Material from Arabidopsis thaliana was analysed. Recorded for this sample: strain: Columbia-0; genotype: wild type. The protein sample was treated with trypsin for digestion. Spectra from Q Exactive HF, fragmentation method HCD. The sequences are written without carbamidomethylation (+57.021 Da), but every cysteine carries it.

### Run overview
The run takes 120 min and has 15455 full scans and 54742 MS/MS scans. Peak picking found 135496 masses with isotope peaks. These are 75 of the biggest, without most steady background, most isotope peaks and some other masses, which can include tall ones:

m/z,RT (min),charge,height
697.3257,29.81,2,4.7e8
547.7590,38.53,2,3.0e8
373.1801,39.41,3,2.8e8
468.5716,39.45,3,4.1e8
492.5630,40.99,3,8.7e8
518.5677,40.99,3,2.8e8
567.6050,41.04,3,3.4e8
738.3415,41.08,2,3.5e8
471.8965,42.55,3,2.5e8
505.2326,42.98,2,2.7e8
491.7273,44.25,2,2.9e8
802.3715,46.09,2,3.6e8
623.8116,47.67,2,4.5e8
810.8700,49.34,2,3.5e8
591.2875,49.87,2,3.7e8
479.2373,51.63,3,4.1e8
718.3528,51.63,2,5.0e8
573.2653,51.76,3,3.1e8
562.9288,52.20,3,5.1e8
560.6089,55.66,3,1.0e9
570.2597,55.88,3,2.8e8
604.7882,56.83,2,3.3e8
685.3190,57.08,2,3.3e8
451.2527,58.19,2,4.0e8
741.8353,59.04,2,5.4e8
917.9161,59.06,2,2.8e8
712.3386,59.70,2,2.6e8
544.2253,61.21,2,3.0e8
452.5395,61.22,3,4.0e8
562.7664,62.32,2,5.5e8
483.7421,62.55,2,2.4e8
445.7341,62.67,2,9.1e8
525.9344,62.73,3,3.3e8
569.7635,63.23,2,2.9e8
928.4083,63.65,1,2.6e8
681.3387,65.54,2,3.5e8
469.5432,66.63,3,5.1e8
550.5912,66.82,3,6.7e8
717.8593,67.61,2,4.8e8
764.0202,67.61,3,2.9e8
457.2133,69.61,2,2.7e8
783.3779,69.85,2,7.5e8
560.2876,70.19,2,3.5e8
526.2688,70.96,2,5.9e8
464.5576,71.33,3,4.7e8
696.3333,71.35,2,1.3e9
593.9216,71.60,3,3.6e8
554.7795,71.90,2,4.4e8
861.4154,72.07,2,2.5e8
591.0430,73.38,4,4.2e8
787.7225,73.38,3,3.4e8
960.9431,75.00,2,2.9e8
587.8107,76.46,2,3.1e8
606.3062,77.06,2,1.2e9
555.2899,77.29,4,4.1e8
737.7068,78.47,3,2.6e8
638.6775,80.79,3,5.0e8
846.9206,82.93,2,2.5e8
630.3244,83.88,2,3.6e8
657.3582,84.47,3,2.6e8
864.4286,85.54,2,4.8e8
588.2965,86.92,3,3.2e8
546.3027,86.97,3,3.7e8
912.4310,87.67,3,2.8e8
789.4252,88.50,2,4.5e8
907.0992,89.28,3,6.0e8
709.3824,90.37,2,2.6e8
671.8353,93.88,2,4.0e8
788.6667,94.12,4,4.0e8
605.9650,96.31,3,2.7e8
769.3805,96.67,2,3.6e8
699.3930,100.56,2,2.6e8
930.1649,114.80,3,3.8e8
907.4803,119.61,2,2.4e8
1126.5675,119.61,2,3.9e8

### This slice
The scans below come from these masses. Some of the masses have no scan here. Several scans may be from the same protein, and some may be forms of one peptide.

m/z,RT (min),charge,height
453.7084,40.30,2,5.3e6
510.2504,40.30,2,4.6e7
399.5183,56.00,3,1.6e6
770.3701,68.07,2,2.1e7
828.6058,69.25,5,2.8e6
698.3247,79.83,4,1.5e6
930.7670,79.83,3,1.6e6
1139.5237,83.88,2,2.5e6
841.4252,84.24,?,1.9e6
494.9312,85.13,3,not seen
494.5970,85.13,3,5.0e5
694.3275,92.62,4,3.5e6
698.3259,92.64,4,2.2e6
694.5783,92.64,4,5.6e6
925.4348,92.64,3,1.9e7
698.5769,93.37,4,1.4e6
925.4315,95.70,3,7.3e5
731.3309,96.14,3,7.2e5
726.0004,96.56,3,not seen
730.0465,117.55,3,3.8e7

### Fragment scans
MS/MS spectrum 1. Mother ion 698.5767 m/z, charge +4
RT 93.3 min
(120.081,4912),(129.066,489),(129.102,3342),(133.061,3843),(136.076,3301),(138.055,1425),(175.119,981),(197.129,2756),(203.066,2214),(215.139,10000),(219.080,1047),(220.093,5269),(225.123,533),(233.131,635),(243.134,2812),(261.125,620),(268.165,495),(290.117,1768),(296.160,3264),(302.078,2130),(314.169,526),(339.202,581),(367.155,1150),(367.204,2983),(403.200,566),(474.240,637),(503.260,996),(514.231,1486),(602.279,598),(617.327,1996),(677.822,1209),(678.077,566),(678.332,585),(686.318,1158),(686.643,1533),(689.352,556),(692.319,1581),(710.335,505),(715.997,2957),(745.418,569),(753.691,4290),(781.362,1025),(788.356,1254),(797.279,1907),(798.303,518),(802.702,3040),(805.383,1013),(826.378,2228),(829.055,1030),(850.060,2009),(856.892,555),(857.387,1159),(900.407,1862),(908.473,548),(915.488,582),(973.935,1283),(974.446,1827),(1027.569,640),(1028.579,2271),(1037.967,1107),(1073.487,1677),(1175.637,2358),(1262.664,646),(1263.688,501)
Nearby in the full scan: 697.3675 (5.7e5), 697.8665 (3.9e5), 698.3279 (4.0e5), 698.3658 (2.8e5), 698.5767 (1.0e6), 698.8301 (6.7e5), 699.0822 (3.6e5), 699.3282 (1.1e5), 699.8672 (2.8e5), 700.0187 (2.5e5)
Likeliest peptide: EIAAM(+15.99)LAQFSHESGSFCYKEEIAR via the M+1 peak (prob. 99%)
From: Endochitinase At2g43610 (At2g43610, O22842) (or a close relative)
Assigned peaks: {"a2": 215.139, "immonium F": 120.081, "y19^3+": 753.691, "immonium Y": 136.076, "b3-H2O": 296.160, "y20^3+": 802.702, "b4-H2O": 367.204, "y18^3+": 715.997, "b2": 243.134, "y21^3+": 826.378, "y22^3+": 850.060, "y5": 617.327, "y15^2+": 900.407, "AAM(+15.99) internal": 290.117, "y18^2+": 1073.487, "y17^3+": 692.319, "b5-H2O": 514.231, "y16^2+": 973.935, "b15^2+": 788.356, "y14^2+ iso1": 857.387, "y17^2+": 1037.967, "AM(+15.99) internal": 219.080, "y1": 175.119, "M(+15.99)L-CO internal": 233.131, "M(+15.99)L internal": 261.125, "y6": 745.418, "IAAM(+15.99) internal": 403.200, "y14^2+": 856.892, "y7": 908.473, "b2-H2O": 225.123, "b3": 314.169}

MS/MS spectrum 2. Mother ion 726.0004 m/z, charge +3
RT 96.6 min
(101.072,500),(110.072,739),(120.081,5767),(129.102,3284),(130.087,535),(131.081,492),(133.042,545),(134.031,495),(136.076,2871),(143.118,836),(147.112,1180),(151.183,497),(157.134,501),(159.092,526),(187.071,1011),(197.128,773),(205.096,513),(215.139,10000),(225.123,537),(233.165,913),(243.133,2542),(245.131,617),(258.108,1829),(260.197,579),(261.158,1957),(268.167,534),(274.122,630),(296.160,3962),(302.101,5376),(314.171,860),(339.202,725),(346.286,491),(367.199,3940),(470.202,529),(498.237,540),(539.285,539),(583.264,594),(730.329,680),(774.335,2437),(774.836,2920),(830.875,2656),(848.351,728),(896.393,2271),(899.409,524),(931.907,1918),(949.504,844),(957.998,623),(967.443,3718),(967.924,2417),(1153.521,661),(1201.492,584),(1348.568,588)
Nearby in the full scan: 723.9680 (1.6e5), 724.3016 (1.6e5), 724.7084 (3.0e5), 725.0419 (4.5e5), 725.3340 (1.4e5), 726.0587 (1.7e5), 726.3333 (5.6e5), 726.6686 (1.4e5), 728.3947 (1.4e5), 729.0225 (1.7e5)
Likeliest peptide: EIAAMLAQFSHESGSFCYK (prob. 99%)
From: Endochitinase At2g43610 (At2g43610, O22842) (or a close relative)
Assigned peaks: {"a2": 215.139, "immonium F": 120.081, "b3-H2O": 296.160, "b4-H2O": 367.199, "y17^2+": 967.443, "y1-H2O": 129.102, "y13^2+ iso1": 774.836, "immonium Y": 136.076, "y14^2+": 830.875, "b2": 243.133, "y13^2+": 774.335, "y15^2+": 896.393, "y16^2+": 931.907, "y1": 147.112, "b3": 314.171, "immonium H": 110.072, "y7": 848.351, "AAM internal": 274.122, "ML internal": 245.131, "y11": 1348.568, "y10": 1201.492, "immonium C(cam)": 133.042, "b5-H2O": 498.237, "b2-H2O": 225.123, "y1-NH3": 130.087, "y3": 470.202, "immonium Q": 101.072}

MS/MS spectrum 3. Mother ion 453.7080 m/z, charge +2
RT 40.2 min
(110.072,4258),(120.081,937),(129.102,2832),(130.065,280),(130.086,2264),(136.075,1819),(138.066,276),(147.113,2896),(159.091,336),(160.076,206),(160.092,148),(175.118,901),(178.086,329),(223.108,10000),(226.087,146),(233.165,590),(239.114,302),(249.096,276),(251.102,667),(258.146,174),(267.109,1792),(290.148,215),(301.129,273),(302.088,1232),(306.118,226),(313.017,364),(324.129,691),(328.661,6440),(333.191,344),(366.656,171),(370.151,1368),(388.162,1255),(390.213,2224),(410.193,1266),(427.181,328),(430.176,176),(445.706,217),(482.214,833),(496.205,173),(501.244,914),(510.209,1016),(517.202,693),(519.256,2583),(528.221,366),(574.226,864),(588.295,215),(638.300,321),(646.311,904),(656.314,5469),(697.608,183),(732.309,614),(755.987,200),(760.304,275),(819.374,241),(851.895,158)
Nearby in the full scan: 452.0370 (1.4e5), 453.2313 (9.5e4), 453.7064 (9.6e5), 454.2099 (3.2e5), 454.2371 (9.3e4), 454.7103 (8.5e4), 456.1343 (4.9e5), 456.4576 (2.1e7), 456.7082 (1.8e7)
Likeliest peptide: SYHEGWK (prob. 99%)
From: Bifunctional riboflavin kinase/FMN phosphatase (FHY, Q84MD8)
Assigned peaks: {"a2": 223.108, "y5^2+": 328.661, "y5": 656.314, "immonium H": 110.072, "y1": 147.113, "y1-H2O": 129.102, "y4": 519.256, "y1-NH3": 130.086, "y3": 390.213, "immonium Y": 136.075, "HE internal": 267.109, "b3-H2O": 370.151, "y6^2+": 410.193, "b3": 388.162, "HEGW internal": 510.209, "y4-H2O": 501.244, "b5": 574.226, "b4": 517.202, "HEG internal": 324.129, "b2": 251.102, "a6": 732.309, "y2": 333.191, "immonium W": 159.091, "y5-H2O": 638.300, "HE-CO internal": 239.114, "HE-H2O internal": 249.096, "b6": 760.304, "YH internal": 301.129, "y6": 819.374, "HEG-H2O internal": 306.118}

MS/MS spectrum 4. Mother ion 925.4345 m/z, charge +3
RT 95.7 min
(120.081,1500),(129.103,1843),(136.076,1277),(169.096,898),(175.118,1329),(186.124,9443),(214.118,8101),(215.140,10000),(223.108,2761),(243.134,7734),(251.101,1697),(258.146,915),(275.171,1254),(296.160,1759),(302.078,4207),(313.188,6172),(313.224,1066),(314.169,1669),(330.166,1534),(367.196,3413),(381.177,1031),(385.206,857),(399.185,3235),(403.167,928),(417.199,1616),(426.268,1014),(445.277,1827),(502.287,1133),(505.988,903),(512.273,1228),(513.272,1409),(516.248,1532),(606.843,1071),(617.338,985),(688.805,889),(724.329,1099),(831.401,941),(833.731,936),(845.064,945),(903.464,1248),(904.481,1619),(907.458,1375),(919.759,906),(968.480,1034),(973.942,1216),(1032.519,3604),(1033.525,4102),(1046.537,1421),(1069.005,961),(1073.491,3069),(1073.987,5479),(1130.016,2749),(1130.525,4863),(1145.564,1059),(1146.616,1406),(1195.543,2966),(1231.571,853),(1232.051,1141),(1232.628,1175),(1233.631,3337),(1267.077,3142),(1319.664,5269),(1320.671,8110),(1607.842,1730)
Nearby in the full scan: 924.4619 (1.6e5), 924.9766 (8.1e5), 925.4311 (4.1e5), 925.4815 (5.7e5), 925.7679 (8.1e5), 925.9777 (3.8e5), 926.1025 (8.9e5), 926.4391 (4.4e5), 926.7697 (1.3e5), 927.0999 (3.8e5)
Relative to scan 2, this peptide measures about 598.30 Da heavier. Shared peaks include scan 2's b2 and b3. Moved by the same mass, divided by the ion's charge: scan 2's y13^2+ to 1073.491 (y18^2+ here), y14^2+ to 1130.016 (y19^2+ here), y15^2+ to 1195.543 (y20^2+ here).
Likeliest peptide: EIAAMLAQFSHESGSFCYKEEIAR (prob. 90%)
From: Endochitinase At2g43610 (At2g43610, O22842) (or a close relative)
Assigned peaks: {"a2": 215.140, "b2": 243.134, "LAQ internal": 313.188, "y18^2+ iso1": 1073.987, "y19^2+ iso1": 1130.525, "b4-H2O": 367.196, "y18^2+": 1073.491, "y20^2+": 1195.543, "y19^2+": 1130.016, "b3-H2O": 296.160, "b3": 314.169, "b5": 516.248, "immonium F": 120.081, "y1": 175.118, "immonium Y": 136.076, "y16^2+": 973.942, "parent-NH3^3+": 919.759, "b4": 385.206}
Likely interfering peptide: IESSISSLETDLEGIQK (2+), giving y2 275.171, b3 330.166, b4 417.199, y4 445.277, y9 1032.519, y11 1232.628, y12 1319.664

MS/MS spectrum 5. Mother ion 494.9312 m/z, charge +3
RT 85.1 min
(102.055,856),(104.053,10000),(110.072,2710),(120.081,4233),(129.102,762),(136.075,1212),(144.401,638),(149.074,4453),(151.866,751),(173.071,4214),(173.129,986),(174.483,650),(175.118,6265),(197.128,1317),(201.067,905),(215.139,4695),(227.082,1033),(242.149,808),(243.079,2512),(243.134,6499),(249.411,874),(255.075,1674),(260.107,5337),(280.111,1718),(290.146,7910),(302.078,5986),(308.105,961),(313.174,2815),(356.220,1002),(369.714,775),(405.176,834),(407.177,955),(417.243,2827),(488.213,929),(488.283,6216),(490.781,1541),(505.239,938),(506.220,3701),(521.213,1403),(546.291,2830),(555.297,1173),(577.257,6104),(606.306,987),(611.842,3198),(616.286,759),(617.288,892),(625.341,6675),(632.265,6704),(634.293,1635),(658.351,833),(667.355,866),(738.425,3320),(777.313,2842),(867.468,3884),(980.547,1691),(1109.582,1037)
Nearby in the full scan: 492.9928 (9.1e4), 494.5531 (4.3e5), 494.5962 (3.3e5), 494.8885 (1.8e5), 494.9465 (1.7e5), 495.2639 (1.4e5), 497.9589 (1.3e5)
Likeliest peptide: MQLEIELHALER via the M+1 peak (prob. 99%)
From: Chaperone protein ClpB1 (CLPB1, P42730)
Assigned peaks: {"immonium M": 104.053, "y5": 625.341, "LE internal": 243.134, "y1": 175.118, "y4": 488.283, "b2": 260.107, "LE-CO internal": 215.139, "y7": 867.468, "y6": 738.425, "y10^2+": 611.842, "y9-H2O^2+": 546.291, "y3": 417.243, "y5^2+": 313.174, "immonium H": 110.072, "b2-NH3": 243.079, "y8": 980.547, "y8^2+": 490.781, "y9^2+": 555.297, "y9": 1109.582, "LEI internal": 356.220, "y11-NH3^2+": 667.355, "immonium E": 102.055, "QL internal": 242.149, "y6^2+": 369.714}

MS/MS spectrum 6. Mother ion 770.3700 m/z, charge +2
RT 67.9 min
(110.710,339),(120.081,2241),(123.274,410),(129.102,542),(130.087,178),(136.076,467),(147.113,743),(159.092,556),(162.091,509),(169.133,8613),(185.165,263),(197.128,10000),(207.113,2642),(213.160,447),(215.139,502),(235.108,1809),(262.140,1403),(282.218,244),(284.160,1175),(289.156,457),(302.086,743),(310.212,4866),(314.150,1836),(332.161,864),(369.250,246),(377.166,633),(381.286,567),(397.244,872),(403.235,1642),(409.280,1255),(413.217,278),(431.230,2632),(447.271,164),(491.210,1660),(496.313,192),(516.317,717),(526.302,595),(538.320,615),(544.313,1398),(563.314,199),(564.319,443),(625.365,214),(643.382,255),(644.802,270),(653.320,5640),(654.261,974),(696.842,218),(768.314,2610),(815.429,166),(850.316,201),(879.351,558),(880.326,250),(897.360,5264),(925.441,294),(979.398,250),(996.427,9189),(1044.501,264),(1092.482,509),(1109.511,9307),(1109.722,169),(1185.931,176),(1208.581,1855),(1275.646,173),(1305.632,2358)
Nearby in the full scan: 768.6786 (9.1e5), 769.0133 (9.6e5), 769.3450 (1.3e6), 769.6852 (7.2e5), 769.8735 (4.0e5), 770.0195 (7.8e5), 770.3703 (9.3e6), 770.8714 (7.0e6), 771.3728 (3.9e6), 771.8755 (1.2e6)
Likeliest peptide: FSPVIVENYNDDK (prob. 99%)
From: DCD (Development and Cell Death) domain protein (At3g11000, F4J517)
Assigned peaks: {"PV internal": 197.128, "y9": 1109.511, "y8": 996.427, "PV-CO internal": 169.133, "y11^2+": 653.320, "y7": 897.360, "PVI internal": 310.212, "a2": 207.113, "b4": 431.230, "y6": 768.314, "y11": 1305.632, "immonium F": 120.081, "y10": 1208.581, "b3-H2O": 314.150, "b2": 235.108, "y4": 491.210, "a4": 403.235, "y2": 262.140, "b5": 544.313, "PVIV internal": 409.280, "SPV internal": 284.160, "SPVI internal": 397.244, "b3": 332.161, "y1": 147.113, "a5": 516.317, "y3": 377.166, "PVIVE internal": 538.320, "b5-H2O": 526.302, "y7-H2O": 879.351, "y1-H2O": 129.102, "y9-NH3": 1092.482, "immonium Y": 136.076, "VI internal": 213.160, "b4-H2O": 413.217, "y11-NH3^2+": 644.802, "VI-CO internal": 185.165, "b6": 643.382, "y8-NH3": 979.398, "y7-NH3": 880.326, "y12^2+": 696.842, "b6-H2O": 625.365, "y1-NH3": 130.087}

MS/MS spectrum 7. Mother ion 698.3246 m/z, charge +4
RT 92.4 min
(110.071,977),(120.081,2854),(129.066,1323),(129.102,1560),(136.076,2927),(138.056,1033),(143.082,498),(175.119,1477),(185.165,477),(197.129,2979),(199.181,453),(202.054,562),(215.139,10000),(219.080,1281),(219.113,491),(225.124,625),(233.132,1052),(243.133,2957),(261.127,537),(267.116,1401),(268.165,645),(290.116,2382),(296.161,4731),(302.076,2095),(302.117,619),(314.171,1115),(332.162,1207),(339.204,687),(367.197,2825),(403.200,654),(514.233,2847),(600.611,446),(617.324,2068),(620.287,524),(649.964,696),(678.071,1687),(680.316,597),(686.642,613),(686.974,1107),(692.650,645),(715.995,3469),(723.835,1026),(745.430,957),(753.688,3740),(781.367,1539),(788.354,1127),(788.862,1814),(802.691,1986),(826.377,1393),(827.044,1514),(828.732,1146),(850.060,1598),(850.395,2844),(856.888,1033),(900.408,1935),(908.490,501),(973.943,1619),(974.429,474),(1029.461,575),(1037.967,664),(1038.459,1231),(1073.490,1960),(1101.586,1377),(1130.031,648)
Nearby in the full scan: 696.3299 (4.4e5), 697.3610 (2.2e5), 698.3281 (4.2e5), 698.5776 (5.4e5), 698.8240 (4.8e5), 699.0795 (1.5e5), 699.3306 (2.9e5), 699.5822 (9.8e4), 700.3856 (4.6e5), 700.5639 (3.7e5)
Relative to scan 4, the neutral mass is about 15.99 Da heavier. Shared peaks include scan 4's b2, b3, y1, y16^2+, y18^2+ and y19^2+.
Likeliest peptide: EIAAM(+15.99)LAQFSHESGSFCYKEEIAR (prob. 99%)
From: Endochitinase At2g43610 (At2g43610, O22842) (or a close relative)
Assigned peaks: {"a2": 215.139, "b3-H2O": 296.161, "y19^3+": 753.688, "y18^3+": 715.995, "b2": 243.133, "immonium Y": 136.076, "immonium F": 120.081, "b5-H2O": 514.233, "y22^3+ iso1": 850.395, "b4-H2O": 367.197, "AAM(+15.99) internal": 290.116, "y5": 617.324, "y20^3+": 802.691, "y18^2+": 1073.490, "y15^2+": 900.408, "b15^2+ iso1": 788.862, "y16^2+": 973.943, "y22^3+": 850.060, "y1": 175.119, "y21^3+": 826.377, "AM(+15.99) internal": 219.080, "AM(+15.99)L internal": 332.162, "b15^2+": 788.354, "b3": 314.171, "M(+15.99)L-CO internal": 233.132, "y14^2+": 856.888, "y12^2+": 723.835, "immonium H": 110.071, "y6": 745.430, "y17^2+": 1037.967, "IAAM(+15.99) internal": 403.200, "y19^2+": 1130.031, "b2-H2O": 225.124, "y11^2+": 680.316, "y17-NH3^2+": 1029.461, "M(+15.99)L internal": 261.127, "y7": 908.490, "AA internal": 143.082, "y15^3+": 600.611}

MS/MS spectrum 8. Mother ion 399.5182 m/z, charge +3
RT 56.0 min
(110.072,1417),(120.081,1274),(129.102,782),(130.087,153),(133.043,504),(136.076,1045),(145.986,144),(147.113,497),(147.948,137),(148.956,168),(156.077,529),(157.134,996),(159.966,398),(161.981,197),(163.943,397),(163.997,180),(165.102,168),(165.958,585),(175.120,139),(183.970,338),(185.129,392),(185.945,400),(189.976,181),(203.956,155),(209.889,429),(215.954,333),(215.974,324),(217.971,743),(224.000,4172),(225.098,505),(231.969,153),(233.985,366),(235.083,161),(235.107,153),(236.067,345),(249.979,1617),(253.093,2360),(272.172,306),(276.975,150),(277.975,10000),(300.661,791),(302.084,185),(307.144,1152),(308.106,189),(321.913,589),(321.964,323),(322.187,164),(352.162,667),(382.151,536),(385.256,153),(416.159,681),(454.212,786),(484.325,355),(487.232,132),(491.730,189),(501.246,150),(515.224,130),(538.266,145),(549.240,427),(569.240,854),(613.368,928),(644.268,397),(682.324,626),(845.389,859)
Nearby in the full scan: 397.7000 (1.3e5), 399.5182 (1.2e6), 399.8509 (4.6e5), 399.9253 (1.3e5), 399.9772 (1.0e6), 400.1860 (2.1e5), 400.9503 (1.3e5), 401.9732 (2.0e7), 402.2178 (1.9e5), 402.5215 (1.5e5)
Likeliest peptide: VN(+0.98)HYLDFCK (prob. 99%)
From: Endochitinase At2g43610 (At2g43610, O22842)
Assigned peaks: {"immonium H": 110.072, "immonium F": 120.081, "y2": 307.144, "immonium Y": 136.076, "y6": 845.389, "y4": 569.240, "y3": 454.212, "y1-H2O": 129.102, "N(+0.98)HY internal": 416.159, "b3": 352.162, "y5": 682.324, "immonium C(cam)": 133.043, "y1": 147.113, "y8^2+": 549.240, "y7^2+": 491.730, "y1-NH3": 130.087, "a4": 487.232, "b4": 515.224}

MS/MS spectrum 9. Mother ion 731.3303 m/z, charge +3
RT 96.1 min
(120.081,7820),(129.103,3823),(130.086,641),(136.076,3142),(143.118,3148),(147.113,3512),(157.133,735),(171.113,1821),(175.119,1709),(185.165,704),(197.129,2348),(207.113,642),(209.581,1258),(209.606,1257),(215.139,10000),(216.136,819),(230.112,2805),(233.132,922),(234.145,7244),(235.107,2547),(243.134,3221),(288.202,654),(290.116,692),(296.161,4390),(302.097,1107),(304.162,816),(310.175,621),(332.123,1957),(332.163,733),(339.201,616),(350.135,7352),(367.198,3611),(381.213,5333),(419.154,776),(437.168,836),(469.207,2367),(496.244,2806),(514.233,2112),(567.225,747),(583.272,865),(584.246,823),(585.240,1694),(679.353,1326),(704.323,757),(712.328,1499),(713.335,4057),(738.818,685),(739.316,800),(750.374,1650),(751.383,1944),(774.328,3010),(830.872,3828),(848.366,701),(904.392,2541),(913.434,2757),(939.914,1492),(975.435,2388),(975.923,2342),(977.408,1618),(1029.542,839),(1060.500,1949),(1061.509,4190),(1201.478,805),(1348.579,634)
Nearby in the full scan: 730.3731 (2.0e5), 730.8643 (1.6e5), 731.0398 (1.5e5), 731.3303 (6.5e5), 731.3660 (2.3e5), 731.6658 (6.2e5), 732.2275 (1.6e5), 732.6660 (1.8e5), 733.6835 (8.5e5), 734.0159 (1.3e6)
Against scan 2, the neutral mass is about 15.99 Da heavier. Recurring here: that scan's b2, y1, y7, y10, y11, y13^2+ and y14^2+. Moved by the same mass, divided by the ion's charge: that scan's y15^2+ to 904.392, y16^2+ to 939.914, y17^2+ to 975.435.
Likeliest peptide: EIAAM(+15.99)LAQFSHESGSFCYK (prob. 99%)
From: Endochitinase At2g43610 (At2g43610, O22842) (or a close relative)
Assigned peaks: {"a2": 215.139, "immonium F": 120.081, "b3-H2O": 296.161, "b10-NH3": 1061.509, "y14^2+": 830.872, "y1-H2O": 129.103, "b4-H2O": 367.198, "y1": 147.113, "b2": 243.134, "immonium Y": 136.076, "y13^2+": 774.328, "FS internal": 235.107, "y15^2+": 904.392, "y17^2+": 975.435, "b5-H2O": 514.233, "b10-H2O": 1060.500, "y8": 977.408, "y16^2+": 939.914, "y10": 1201.478, "y12^2+ iso1": 739.316, "AM(+15.99)L internal": 332.163, "y7": 848.366, "AAM(+15.99) internal": 290.116, "y12^2+": 738.818, "FS-CO internal": 207.113, "y1-NH3": 130.086, "y11": 1348.579, "y2": 310.175}

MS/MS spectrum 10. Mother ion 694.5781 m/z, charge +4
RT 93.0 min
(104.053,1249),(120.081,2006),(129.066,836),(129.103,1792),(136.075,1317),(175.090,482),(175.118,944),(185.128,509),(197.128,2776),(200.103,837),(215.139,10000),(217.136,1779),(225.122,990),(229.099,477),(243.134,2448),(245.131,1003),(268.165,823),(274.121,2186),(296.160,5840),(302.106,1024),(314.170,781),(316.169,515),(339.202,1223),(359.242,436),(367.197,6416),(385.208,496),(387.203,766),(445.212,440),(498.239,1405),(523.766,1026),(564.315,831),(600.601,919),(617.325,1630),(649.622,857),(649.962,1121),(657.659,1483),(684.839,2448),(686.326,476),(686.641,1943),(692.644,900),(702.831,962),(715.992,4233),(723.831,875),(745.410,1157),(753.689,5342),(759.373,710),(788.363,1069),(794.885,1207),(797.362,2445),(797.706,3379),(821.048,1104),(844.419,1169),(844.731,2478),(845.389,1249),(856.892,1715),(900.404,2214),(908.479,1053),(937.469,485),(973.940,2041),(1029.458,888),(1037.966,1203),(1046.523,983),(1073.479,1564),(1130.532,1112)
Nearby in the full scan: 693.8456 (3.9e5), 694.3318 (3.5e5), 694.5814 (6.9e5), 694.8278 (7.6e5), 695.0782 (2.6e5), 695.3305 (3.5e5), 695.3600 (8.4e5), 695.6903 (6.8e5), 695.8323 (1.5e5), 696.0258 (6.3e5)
Likeliest peptide: EIAAMLAQFSHESGSFCYKEEIAR via the M+1 peak (prob. 99%)
From: Endochitinase At2g43610 (At2g43610, O22842) (or a close relative)
Assigned peaks: {"a2": 215.139, "b4-H2O": 367.197, "b3-H2O": 296.160, "y19^3+": 753.689, "y18^3+": 715.992, "y22^3+": 844.731, "b2": 243.134, "y20^3+": 797.362, "y15^2+": 900.404, "AAM internal": 274.121, "y16^2+": 973.940, "immonium F": 120.081, "ML-CO internal": 217.136, "y14^2+": 856.892, "y5": 617.325, "y18^2+": 1073.479, "b5-H2O": 498.239, "immonium Y": 136.075, "immonium M": 104.053, "b16-NH3^2+": 845.389, "y17^2+": 1037.966, "y6": 745.410, "y16^3+ iso1": 649.962, "y21^3+": 821.048, "y13^2+": 788.363, "y7": 908.479, "ML internal": 245.131, "b2-H2O": 225.122, "y1": 175.118, "y15^3+": 600.601, "y17-NH3^2+": 1029.458, "y12^2+": 723.831, "y16^3+": 649.622, "AQ internal": 200.103, "b3": 314.170, "IAAM internal": 387.203, "AML internal": 316.169, "IA internal": 185.128, "b4": 385.208, "y3": 359.242}

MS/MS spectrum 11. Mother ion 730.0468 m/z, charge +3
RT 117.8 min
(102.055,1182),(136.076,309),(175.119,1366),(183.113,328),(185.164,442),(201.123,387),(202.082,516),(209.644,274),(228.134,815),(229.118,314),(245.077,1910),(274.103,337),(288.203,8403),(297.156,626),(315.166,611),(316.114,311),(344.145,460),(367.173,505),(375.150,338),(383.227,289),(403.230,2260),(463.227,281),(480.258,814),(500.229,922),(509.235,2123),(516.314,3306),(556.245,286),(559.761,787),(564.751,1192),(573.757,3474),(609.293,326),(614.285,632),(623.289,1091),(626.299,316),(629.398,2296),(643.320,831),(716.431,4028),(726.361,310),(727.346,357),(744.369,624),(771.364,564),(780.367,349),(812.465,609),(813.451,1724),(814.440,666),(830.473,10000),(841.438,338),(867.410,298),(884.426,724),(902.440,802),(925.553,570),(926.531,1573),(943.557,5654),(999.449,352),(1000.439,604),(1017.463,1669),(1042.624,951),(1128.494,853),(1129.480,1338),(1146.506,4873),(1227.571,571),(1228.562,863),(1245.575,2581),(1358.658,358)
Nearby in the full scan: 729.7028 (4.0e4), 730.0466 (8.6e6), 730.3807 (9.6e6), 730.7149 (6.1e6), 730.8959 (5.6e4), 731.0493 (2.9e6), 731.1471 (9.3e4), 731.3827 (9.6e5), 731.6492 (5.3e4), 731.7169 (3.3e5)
Likeliest peptide: QTHLYTSADEVINSLLDIR (prob. 99%)
From: Bifunctional riboflavin kinase/FMN phosphatase (FHY, Q84MD8)
Assigned peaks: {"y7": 830.473, "y2": 288.203, "y8": 943.557, "b10": 1146.506, "y6": 716.431, "b10^2+": 573.757, "y4": 516.314, "b11": 1245.575, "y5": 629.398, "y3": 403.230, "b9^2+": 509.235, "DE internal": 245.077, "y7-NH3": 813.451, "b9": 1017.463, "y8-NH3": 926.531, "y1": 175.119, "b10-NH3": 1129.480, "b10-H2O^2+": 564.751, "immonium E": 102.055, "b11^2+": 623.289, "y9": 1042.624, "b9-H2O^2+": 500.229, "b10-H2O": 1128.494, "b5": 643.320, "IN internal": 228.134, "b4": 480.258, "b8": 902.440, "b8-H2O": 884.426, "b11-H2O^2+": 614.285, "INS-H2O internal": 297.156, "b6": 744.369, "INS internal": 315.166, "y7-H2O": 812.465, "b9-NH3": 1000.439, "b11-H2O": 1227.571, "y8-H2O": 925.553, "b14-H2O^2+": 771.364, "NS internal": 202.082, "b3": 367.173, "DEV internal": 344.145, "SL internal": 201.123, "b12": 1358.658, "b6-NH3": 727.346, "b9-H2O": 999.449, "b14^2+": 780.367, "TSAD internal": 375.150, "SAD internal": 274.103, "SL-H2O internal": 183.113, "b5-NH3": 626.299, "EV internal": 229.118, "ADE internal": 316.114, "b6-H2O": 726.361, "immonium Y": 136.076, "b4-NH3": 463.227}

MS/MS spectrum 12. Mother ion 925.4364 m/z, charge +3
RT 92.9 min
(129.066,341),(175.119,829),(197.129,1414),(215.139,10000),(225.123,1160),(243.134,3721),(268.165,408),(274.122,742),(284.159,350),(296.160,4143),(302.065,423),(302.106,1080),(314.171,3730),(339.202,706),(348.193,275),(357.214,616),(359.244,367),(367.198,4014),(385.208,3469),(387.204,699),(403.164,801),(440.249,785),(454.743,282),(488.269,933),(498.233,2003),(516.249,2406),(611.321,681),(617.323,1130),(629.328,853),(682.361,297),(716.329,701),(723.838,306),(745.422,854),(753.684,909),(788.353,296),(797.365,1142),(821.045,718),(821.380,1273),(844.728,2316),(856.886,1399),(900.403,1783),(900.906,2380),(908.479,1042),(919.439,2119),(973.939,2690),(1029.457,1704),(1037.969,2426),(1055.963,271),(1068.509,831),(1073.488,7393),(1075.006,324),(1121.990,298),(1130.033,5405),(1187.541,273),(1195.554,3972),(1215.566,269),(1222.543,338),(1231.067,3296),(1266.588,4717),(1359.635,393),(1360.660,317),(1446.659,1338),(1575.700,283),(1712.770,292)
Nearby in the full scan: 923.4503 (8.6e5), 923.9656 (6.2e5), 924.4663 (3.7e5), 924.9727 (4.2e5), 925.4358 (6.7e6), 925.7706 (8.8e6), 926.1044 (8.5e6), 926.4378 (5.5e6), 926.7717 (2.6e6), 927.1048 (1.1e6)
Same precursor as scan 4, but 3 min earlier. The peaks in common include scan 4's b3, b4, b5, y1, y16^2+, y18^2+, y19^2+ and y20^2+.
Likeliest peptide: EIAAMLAQFSHESGSFCYKEEIAR (prob. 99%)
From: Endochitinase At2g43610 (At2g43610, O22842) (or a close relative)
Assigned peaks: {"a2": 215.139, "y18^2+": 1073.488, "y19^2+": 1130.033, "y22^2+": 1266.588, "b3-H2O": 296.160, "b4-H2O": 367.198, "y20^2+": 1195.554, "b3": 314.171, "b2": 243.134, "b4": 385.208, "y21^2+": 1231.067, "y16^2+": 973.939, "y17^2+": 1037.969, "b5": 516.249, "y15^2+ iso1": 900.906, "y22^3+": 844.728, "parent-H2O^3+": 919.439, "b5-H2O": 498.233, "y15^2+": 900.403, "y17-NH3^2+": 1029.457, "y14^2+": 856.886, "y12": 1446.659, "y21^3+ iso1": 821.380, "b2-H2O": 225.123, "y5": 617.323, "y7": 908.479, "y6": 745.422, "b6": 629.328, "y8": 1068.509, "y1": 175.119, "AAM internal": 274.122, "y21^3+": 821.045, "IAAM internal": 387.204, "b6-H2O": 611.321, "a4": 357.214, "y11": 1359.635, "y3": 359.244, "y21-NH3^2+": 1222.543, "y12^2+": 723.838, "b7-H2O": 682.361, "y13^2+": 788.353, "y14": 1712.770, "y13": 1575.700, "y7^2+": 454.743, "y9": 1215.566}

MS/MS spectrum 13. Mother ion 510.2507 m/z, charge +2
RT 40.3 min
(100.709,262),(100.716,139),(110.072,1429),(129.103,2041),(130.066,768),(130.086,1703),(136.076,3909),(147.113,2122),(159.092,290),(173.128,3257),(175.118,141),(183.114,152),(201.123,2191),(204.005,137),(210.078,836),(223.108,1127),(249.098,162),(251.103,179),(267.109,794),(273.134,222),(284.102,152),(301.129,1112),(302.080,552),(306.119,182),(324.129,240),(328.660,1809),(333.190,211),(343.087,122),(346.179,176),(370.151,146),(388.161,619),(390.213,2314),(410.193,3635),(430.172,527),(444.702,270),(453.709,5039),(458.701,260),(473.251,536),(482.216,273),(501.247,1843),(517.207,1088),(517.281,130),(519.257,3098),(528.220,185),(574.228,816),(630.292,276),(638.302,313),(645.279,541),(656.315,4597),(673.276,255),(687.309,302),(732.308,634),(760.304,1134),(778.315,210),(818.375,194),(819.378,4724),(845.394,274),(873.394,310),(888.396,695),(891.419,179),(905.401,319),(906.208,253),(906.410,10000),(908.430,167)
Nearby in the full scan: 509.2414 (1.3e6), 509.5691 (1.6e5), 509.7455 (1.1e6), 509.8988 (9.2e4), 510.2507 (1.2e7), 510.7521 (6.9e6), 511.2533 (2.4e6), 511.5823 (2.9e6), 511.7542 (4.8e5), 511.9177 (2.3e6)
Relative to scan 3, this peptide measures about 113.09 Da heavier. The two peak together, so the shorter may have broken off the longer in the ion source. The peaks in common include scan 3's y1, y2, y3, y4, y5, y5^2+, y6 and y6^2+. Shifted by that mass: scan 3's b3 to 501.247 (b4 here), b4 to 630.292 (b5 here), b5 to 687.309 (b6 here), b6 to 873.394 (b7 here).
Likeliest peptide: ISYHEGWK (prob. 99%)
From: Bifunctional riboflavin kinase/FMN phosphatase (FHY, Q84MD8)
Assigned peaks: {"y7": 906.410, "y7^2+": 453.709, "y6": 819.378, "y5": 656.315, "immonium Y": 136.076, "y6^2+": 410.193, "a2": 173.128, "y4": 519.257, "y3": 390.213, "b2": 201.123, "y1": 147.113, "y1-H2O": 129.103, "b4": 501.247, "y5^2+": 328.660, "y1-NH3": 130.086, "immonium H": 110.072, "SY-CO internal": 223.108, "YH internal": 301.129, "SYHE internal": 517.207, "HE internal": 267.109, "y7-H2O": 888.396, "SYH internal": 388.161, "a4": 473.251, "YHE internal": 430.172, "y5-H2O": 638.302, "b7": 873.394, "b6": 687.309, "immonium W": 159.092, "b5": 630.292, "a7": 845.394, "y7-H2O^2+": 444.702, "HEG internal": 324.129, "YH-CO internal": 273.134, "y2": 333.190, "HEG-H2O internal": 306.119, "SY internal": 251.103, "b3-H2O": 346.179, "HE-H2O internal": 249.098, "b2-H2O": 183.114, "SYH-H2O internal": 370.151}

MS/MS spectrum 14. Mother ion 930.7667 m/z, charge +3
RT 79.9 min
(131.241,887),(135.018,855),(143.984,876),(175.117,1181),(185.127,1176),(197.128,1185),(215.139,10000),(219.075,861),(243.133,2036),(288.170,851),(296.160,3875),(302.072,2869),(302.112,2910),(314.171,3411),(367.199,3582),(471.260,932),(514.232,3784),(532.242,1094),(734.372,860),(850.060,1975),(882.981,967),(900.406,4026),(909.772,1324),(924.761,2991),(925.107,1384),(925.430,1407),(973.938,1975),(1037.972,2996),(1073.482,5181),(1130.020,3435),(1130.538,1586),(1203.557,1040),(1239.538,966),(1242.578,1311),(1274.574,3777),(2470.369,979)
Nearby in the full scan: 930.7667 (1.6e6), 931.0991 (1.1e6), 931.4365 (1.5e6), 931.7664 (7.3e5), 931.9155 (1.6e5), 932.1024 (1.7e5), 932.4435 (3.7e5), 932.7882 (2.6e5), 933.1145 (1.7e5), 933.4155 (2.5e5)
The same neutral mass as scan 7, at another charge, but 13 min earlier. The peaks in common include that scan's b3, y1, y15^2+, y16^2+, y17^2+, y18^2+, y19^2+ and y22^3+.
Likeliest peptide: EIAAM(+15.99)LAQFSHESGSFCYKEEIAR (prob. 90%)
From: Endochitinase At2g43610 (At2g43610, O22842) (or a close relative)
Assigned peaks: {"a2": 215.139, "y18^2+": 1073.482, "y15^2+": 900.406, "b3-H2O": 296.160, "b5-H2O": 514.232, "y22^2+": 1274.574, "b4-H2O": 367.199, "y19^2+": 1130.020, "b3": 314.171, "y17^2+": 1037.972, "parent-H2O^3+": 924.761, "b2": 243.133, "y22^3+": 850.060, "y16^2+": 973.938, "parent-NH3^3+": 925.107, "y22-CH4SO^2+": 1242.578, "y1": 175.117, "IA internal": 185.127, "b5": 532.242, "y20^2+": 1203.557, "y4-NH3": 471.260}

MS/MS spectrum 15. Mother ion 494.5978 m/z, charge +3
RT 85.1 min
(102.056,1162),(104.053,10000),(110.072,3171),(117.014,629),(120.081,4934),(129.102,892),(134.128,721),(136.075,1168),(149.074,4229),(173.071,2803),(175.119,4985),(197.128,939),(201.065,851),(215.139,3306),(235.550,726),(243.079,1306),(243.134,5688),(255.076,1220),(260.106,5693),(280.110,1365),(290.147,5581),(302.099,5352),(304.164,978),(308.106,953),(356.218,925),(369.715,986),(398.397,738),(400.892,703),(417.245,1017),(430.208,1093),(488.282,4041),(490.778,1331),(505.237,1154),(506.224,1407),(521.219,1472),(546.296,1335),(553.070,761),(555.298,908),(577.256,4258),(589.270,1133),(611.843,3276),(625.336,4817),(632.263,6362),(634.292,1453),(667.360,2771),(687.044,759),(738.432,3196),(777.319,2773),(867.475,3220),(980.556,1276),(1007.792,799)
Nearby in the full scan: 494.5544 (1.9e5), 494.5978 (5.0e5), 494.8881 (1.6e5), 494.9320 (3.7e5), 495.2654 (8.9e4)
Likeliest peptide: MQLEIELHALER (prob. 99%)
From: Chaperone protein ClpB1 (CLPB1, P42730)
Assigned peaks: {"immonium M": 104.053, "b2": 260.106, "LE internal": 243.134, "y1": 175.119, "y5": 625.336, "y4": 488.282, "LE-CO internal": 215.139, "y10^2+": 611.843, "y7": 867.475, "y6": 738.432, "immonium H": 110.072, "y11-NH3^2+": 667.360, "y9-H2O^2+": 546.296, "y8^2+": 490.778, "b2-NH3": 243.079, "y8": 980.556, "immonium E": 102.056, "y3": 417.245, "y6^2+": 369.715, "y2": 304.164, "LEI internal": 356.218, "y9^2+": 555.298}

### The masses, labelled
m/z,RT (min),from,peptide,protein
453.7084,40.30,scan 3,SYHEGWK,FHY
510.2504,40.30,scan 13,ISYHEGWK,FHY
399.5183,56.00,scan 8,VN(+0.98)HYLDFCK,At2g43610
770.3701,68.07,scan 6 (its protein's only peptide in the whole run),FSPVIVENYNDDK,DCD (Development and Cell Death) domain protein (F4J517) (rests on one peptide)
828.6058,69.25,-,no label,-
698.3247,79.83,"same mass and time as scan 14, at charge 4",EIAAM(+15.99)LAQFSHESGSFCYKEEIAR,At2g43610 (or a close relative)
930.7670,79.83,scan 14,EIAAM(+15.99)LAQFSHESGSFCYKEEIAR,At2g43610 (or a close relative)
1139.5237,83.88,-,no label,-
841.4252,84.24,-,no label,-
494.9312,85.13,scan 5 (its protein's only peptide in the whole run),MQLEIELHALER via the M+1 peak,CLPB1 (rests on one peptide)
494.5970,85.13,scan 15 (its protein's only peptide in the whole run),MQLEIELHALER,CLPB1 (rests on one peptide)
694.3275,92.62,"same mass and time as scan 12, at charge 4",EIAAMLAQFSHESGSFCYKEEIAR,At2g43610 (or a close relative)
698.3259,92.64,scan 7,EIAAM(+15.99)LAQFSHESGSFCYKEEIAR,At2g43610 (or a close relative)
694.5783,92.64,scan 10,EIAAMLAQFSHESGSFCYKEEIAR via the M+1 peak,At2g43610 (or a close relative)
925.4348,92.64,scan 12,EIAAMLAQFSHESGSFCYKEEIAR,At2g43610 (or a close relative)
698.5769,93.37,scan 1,EIAAM(+15.99)LAQFSHESGSFCYKEEIAR via the M+1 peak,At2g43610 (or a close relative)
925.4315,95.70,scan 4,EIAAMLAQFSHESGSFCYKEEIAR,At2g43610 (or a close relative)
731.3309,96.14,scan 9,EIAAM(+15.99)LAQFSHESGSFCYK,At2g43610 (or a close relative)
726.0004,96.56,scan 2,EIAAMLAQFSHESGSFCYK,At2g43610 (or a close relative)
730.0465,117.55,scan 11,QTHLYTSADEVINSLLDIR,FHY

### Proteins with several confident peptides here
- Scans 1, 2, 4, 7, 8, 9, 10, 12 and 14: 3 peptides of Endochitinase At2g43610 (At2g43610, O22842). These scans cover residues 137-160 and 261-269 of its 281 residues. 2 of the peptides could also come from a close relative.
- Scans 3, 11 and 13: 3 peptides of Bifunctional riboflavin kinase/FMN phosphatase (FHY, Q84MD8). These scans cover residues 127-134 and 199-217 of its 379 residues.